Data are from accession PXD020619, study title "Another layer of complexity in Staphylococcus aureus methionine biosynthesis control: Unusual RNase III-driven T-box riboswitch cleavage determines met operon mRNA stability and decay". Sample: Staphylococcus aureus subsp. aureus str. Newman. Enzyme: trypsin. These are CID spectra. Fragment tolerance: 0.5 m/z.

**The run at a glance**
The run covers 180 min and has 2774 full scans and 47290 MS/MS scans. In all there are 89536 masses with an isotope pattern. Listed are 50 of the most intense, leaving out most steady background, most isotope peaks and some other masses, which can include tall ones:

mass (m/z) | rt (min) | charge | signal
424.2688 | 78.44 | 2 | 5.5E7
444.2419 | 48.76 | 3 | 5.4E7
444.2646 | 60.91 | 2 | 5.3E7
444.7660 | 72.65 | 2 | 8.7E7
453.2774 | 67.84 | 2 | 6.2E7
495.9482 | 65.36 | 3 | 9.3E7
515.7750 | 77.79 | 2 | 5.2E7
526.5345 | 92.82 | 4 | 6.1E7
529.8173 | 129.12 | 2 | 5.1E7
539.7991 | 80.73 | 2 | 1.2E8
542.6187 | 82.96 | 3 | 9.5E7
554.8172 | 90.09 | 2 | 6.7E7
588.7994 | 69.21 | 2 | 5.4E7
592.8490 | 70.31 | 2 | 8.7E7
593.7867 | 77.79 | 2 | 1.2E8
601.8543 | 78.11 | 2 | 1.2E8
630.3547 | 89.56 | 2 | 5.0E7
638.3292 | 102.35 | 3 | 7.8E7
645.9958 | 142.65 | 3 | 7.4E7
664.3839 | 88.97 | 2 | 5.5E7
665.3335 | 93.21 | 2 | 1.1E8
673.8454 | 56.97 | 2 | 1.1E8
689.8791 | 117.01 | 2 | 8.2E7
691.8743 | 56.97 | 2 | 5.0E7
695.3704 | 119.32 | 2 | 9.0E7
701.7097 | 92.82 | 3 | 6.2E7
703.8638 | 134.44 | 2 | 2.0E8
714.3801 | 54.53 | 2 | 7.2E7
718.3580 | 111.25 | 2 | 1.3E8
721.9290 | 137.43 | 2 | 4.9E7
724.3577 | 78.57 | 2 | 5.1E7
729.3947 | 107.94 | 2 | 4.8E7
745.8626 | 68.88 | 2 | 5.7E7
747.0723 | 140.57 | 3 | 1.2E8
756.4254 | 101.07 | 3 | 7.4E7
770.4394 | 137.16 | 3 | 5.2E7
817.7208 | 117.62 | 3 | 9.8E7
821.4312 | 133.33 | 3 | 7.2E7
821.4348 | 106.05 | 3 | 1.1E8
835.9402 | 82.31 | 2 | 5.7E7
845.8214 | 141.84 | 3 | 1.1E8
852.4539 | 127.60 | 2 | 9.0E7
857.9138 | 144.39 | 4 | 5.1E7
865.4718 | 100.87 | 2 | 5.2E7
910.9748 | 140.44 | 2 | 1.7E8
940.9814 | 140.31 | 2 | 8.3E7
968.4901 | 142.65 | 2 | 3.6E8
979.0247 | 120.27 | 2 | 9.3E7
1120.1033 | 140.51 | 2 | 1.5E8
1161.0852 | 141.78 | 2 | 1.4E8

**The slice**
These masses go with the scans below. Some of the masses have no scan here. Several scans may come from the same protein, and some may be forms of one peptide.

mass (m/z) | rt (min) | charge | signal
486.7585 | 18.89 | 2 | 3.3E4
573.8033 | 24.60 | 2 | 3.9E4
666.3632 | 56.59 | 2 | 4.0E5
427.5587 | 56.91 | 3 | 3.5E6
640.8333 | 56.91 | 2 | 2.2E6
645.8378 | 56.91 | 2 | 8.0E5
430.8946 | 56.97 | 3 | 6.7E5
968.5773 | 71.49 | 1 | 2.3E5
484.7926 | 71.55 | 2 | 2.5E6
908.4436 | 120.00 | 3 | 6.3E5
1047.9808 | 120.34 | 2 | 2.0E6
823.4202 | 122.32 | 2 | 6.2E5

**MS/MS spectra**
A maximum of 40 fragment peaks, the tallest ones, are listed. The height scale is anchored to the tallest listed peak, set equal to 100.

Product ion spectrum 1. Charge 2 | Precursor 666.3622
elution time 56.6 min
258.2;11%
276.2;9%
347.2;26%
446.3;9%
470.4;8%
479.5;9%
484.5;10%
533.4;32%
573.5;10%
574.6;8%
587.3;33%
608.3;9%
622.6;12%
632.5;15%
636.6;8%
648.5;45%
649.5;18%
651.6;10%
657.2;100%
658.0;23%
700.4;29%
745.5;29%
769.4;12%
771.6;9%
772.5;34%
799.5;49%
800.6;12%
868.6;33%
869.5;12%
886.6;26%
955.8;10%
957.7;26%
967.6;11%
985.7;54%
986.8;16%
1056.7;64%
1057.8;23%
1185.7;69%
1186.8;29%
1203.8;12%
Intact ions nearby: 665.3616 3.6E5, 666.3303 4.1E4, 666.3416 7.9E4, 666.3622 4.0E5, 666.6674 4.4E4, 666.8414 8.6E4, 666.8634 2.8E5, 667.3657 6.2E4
Ranking:
1. VSREDIVSVAEK (confident)
Labelled peaks:
657.2,parent-H2O++
1185.7,b11+
1056.7,b10+
985.7,b9+
799.5,b7+
868.6,b8-H2O+
587.3,b5+
533.4,y5+
745.5,y7+
1186.8,b11+ isotope
700.4,b6+
886.6,b8+
347.2,y3+
1057.8,b10+ isotope
986.8,b9+ isotope
632.5,y6+
800.6,b7+ isotope
258.2,y2-H2O+
967.6,b9-H2O+
573.5,y10++
276.2,y2+
446.3,y4+

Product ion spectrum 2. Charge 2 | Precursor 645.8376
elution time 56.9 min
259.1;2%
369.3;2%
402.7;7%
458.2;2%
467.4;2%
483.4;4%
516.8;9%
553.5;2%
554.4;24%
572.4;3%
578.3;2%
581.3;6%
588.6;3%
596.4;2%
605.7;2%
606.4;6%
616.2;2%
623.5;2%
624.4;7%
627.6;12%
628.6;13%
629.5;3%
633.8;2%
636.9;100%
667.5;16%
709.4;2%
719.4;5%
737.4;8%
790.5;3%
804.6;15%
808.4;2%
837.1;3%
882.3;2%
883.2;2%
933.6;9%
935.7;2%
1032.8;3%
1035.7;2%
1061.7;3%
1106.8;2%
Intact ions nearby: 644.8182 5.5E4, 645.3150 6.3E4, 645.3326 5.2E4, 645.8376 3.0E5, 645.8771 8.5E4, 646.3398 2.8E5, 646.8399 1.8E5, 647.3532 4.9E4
Ranking:
1. EEVEHIANLAR(+10) (confident)
Labelled peaks:
636.9,parent-H2O++
554.4,y5+
667.5,y6+
804.6,y7+
933.6,y8+
516.8,y9++
737.4,b6+
624.4,b5+
581.3,y10++
606.4,b5-H2O+
719.4,b6-H2O+
483.4,y4+
1032.8,y9+
572.4,y10-H2O++
790.5,b7-H2O+
467.4,y8++
808.4,b7+
369.3,y3+
1035.7,b9+

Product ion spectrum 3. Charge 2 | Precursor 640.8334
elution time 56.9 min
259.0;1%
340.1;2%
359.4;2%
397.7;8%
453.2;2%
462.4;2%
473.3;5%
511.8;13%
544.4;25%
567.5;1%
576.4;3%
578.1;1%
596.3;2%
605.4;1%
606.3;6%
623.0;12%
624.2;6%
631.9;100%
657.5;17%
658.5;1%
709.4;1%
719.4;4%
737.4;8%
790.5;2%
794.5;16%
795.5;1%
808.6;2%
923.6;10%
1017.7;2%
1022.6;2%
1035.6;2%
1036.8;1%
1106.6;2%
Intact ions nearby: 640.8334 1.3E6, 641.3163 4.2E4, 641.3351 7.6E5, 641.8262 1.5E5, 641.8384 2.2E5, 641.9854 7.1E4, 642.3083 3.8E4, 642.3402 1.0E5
Relative to scan 2, the neutral mass is about 10.01 Da lighter. The peaks in common include scan 2's b6+, b7+ and b9+. Moved by the same mass: that scan's y3+ to 359.4, y4+ to 473.3, y5+ to 544.4, y6+ to 657.5, y7+ to 794.5.
Ranking:
1. EEVEHIANLAR (confident)
Labelled peaks:
631.9,parent-H2O++
544.4,y5+
657.5,y6+
794.5,y7+
511.8,y9++
923.6,y8+
737.4,b6+
397.7,y7++
606.3,b5-H2O+
473.3,y4+
719.4,b6-H2O+
576.4,y10++
1106.6,b10+
808.6,b7+
1035.6,b9+
340.1,b3-H2O+
359.4,y3+
795.5,y7+ isotope
658.5,y6+ isotope

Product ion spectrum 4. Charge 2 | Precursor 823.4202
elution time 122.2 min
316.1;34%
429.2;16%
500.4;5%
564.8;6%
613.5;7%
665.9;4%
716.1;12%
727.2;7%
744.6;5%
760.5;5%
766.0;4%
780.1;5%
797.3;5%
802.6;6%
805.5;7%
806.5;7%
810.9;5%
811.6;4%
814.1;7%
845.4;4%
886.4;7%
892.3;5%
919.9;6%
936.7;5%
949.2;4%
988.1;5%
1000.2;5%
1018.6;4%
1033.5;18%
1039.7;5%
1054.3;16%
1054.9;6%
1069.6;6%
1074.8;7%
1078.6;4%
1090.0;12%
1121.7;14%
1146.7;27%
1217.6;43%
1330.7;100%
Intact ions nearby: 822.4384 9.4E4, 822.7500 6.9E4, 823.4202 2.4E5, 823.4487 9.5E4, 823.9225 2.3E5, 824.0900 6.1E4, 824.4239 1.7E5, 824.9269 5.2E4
Ranking:
1. LDDVDKEAFLALPEA (probable)
Labelled peaks:
1330.7,b12+
1217.6,b11+
316.1,y3+ or a3+
1146.7,b10+
1033.5,b9+
429.2,y4+
886.4,b8+
613.5,y6+
500.4,y5+
760.5,y7+

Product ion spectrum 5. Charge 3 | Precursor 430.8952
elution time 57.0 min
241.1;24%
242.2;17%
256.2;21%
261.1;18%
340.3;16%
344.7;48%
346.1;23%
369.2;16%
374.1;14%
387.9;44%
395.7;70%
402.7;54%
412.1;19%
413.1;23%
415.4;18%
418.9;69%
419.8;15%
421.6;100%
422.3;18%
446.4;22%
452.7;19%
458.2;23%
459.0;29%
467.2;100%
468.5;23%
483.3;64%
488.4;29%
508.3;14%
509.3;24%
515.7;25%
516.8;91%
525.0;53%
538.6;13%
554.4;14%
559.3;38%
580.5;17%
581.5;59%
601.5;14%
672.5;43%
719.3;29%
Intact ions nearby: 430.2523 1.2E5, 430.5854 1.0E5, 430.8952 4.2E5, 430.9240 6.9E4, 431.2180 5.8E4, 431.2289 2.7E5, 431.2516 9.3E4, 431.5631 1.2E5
The same neutral mass as scan 2, at another charge and at about the same time. The peaks in common include scan 2's y4+, y5+, y8++, y9++ and y10++.
Ranking:
1. EEVEHIANLAR(+10) (confident)
Labelled peaks:
467.2,y8++
516.8,y9++
483.3,y4+
581.5,y10++
402.7,y7++
387.9,y10+++
719.3,b6-H2O+
241.1,b2-H2O+
256.2,y2+
369.2,y3+ or b6++
554.4,y5+

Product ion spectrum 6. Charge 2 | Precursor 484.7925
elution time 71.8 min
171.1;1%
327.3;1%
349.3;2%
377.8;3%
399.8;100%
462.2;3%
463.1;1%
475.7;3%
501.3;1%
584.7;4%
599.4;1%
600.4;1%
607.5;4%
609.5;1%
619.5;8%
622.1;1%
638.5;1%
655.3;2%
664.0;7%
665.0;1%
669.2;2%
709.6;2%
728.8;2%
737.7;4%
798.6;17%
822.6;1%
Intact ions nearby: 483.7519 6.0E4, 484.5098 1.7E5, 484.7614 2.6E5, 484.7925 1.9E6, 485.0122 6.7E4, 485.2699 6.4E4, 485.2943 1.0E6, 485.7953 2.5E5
Ranking:
1. GIPQELALK (confident)
Labelled peaks:
399.8,y7++
798.6,y7+
822.6,b8+
638.5,b6+

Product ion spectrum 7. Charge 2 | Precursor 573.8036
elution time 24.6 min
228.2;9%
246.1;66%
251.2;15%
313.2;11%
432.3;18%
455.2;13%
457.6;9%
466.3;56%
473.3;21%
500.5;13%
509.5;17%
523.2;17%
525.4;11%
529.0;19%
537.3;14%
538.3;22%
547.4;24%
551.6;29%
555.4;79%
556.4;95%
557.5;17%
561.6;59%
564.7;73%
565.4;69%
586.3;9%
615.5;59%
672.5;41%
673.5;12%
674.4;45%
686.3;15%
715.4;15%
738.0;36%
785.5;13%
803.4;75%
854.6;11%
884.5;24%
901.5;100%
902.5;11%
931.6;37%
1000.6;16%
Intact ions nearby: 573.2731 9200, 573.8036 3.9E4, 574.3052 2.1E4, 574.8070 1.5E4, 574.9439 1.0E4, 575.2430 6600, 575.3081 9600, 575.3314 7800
Ranking:
1. TNKEIEADVK (confident)
Labelled peaks:
901.5,b8+
803.4,y7+
564.7,parent-H2O++
246.1,y2+
466.3,y8++
674.4,y6+
931.6,y8+
884.5,b8-NH3+
473.3,b4+
432.3,y4+
1000.6,b9+
715.4,b6+
785.5,y7-H2O+
455.2,b4-H2O+
902.5,b8+ isotope
586.3,b5+
228.2,y2-H2O+

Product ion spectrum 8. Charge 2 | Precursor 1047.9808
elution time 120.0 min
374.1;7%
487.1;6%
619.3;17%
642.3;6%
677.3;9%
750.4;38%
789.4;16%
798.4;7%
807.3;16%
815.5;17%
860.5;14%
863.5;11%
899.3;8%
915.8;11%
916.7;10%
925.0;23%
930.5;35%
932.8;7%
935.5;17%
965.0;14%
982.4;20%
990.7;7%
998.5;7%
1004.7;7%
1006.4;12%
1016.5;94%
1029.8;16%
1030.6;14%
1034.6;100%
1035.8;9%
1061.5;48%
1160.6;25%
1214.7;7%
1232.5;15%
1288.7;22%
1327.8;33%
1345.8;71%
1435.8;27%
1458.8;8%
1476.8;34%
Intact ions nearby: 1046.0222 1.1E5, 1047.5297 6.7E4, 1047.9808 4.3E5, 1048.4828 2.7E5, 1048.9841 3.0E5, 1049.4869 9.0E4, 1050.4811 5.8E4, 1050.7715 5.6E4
Ranking:
1. ETEDGQFKVPTIMNEEDL (confident)
Labelled peaks:
1034.6,b9+
1016.5,b9-H2O+
1345.8,b12+
1061.5,y9+
750.4,y6+
1476.8,b13+
1327.8,b12-H2O+
1435.8,y12+
1160.6,y10+
925.0,b16++
1288.7,y11+
982.4,b17++
935.5,b8+
619.3,y5+
789.4,b7-H2O+
807.3,b7+
1232.5,b11+
860.5,b15++
863.5,y7+
1458.8,b13-H2O+
1214.7,b11-H2O+
932.8,y16++
487.1,y4-H2O+
642.3,b6-H2O+

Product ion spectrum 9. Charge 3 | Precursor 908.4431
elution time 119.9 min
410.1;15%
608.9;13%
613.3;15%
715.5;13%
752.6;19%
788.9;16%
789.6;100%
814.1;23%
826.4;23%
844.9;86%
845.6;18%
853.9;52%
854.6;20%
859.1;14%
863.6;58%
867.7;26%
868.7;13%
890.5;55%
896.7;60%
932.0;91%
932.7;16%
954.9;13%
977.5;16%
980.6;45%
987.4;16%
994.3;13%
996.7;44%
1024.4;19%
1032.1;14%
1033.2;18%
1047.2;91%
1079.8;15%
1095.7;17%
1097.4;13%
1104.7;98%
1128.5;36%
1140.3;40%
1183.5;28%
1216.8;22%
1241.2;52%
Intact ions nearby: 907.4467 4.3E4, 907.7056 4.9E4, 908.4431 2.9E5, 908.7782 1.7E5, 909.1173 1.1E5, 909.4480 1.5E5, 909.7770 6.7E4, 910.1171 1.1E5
Ranking:
1. QNDSADTEGVEPTYHVLDLQNVLR(+10) (confident)
Labelled peaks:
789.6,y13++
1104.7,y19++
932.0,y16++
1047.2,y18++
863.6,b16-H2O++
1241.2,y22++
853.9,y14++
980.6,y8+
996.7,y17++
1140.3,y20++
1128.5,b11-H2O+
1183.5,y21++
867.7,y7+
814.1,b15-H2O++
1216.8,y10+
752.6,y6+
1095.7,y19-H2O++
977.5,b18-H2O++
613.3,b6-H2O+ or b12-H2O++
1079.8,y9+
715.5,b7-NH3+
608.9,y10++
868.7,y7+ isotope

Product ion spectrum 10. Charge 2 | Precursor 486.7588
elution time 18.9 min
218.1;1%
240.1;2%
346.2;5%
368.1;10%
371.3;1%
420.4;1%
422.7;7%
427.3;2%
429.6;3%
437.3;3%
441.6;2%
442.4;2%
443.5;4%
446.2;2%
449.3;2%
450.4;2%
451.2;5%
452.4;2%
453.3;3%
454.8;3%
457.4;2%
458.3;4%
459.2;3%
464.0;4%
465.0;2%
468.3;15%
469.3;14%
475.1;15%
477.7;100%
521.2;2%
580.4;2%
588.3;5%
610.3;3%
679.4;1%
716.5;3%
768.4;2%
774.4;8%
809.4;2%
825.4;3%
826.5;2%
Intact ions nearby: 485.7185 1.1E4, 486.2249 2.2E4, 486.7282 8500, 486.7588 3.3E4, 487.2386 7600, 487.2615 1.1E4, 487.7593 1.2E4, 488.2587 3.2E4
Ranking:
1. QQQLEQAK (confident)
Labelled peaks:
477.7,parent-H2O++
475.1,y4+
368.1,b3-NH3+
422.7,y7++
346.2,y3+
588.3,y5+
458.3,y4-NH3+
716.5,y6+
610.3,b5-NH3+
240.1,b2-NH3+
218.1,y2+

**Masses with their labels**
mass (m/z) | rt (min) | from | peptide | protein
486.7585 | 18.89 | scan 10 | QQQLEQAK | HTH-type transcriptional regulator (A0A0H3KAS2)
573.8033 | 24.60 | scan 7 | TNKEIEADVK | Activator of Hsp90 ATPase homologue 1/2-like C-terminal domain-containing protein (A0A0H3KIF7)
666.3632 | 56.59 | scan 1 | VSREDIVSVAEK | Uncharacterized protein (A0A0H3KCG1)
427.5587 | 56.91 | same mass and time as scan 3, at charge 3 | EEVEHIANLAR | gatC
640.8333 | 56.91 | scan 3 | EEVEHIANLAR | gatC
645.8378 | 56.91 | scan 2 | EEVEHIANLAR(+10) | gatC
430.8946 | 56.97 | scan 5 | EEVEHIANLAR(+10) | gatC
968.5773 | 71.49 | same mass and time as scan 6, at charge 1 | GIPQELALK | gatC
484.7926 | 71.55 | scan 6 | GIPQELALK | gatC
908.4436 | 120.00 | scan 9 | QNDSADTEGVEPTYHVLDLQNVLR(+10) | gatC
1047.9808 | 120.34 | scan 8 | ETEDGQFKVPTIMNEEDL | gatC
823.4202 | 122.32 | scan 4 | LDDVDKEAFLALPEA | SAV0324

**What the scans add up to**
- Scans 2, 3, 5, 6, 8 and 9: 4 peptides of Aspartyl/glutamyl-tRNA(Asn/Gln) amidotransferase subunit C (gatC, A6QIC9). These scans cover residues 7-17, 41-64, 71-79 and 83-100 of its 100 residues.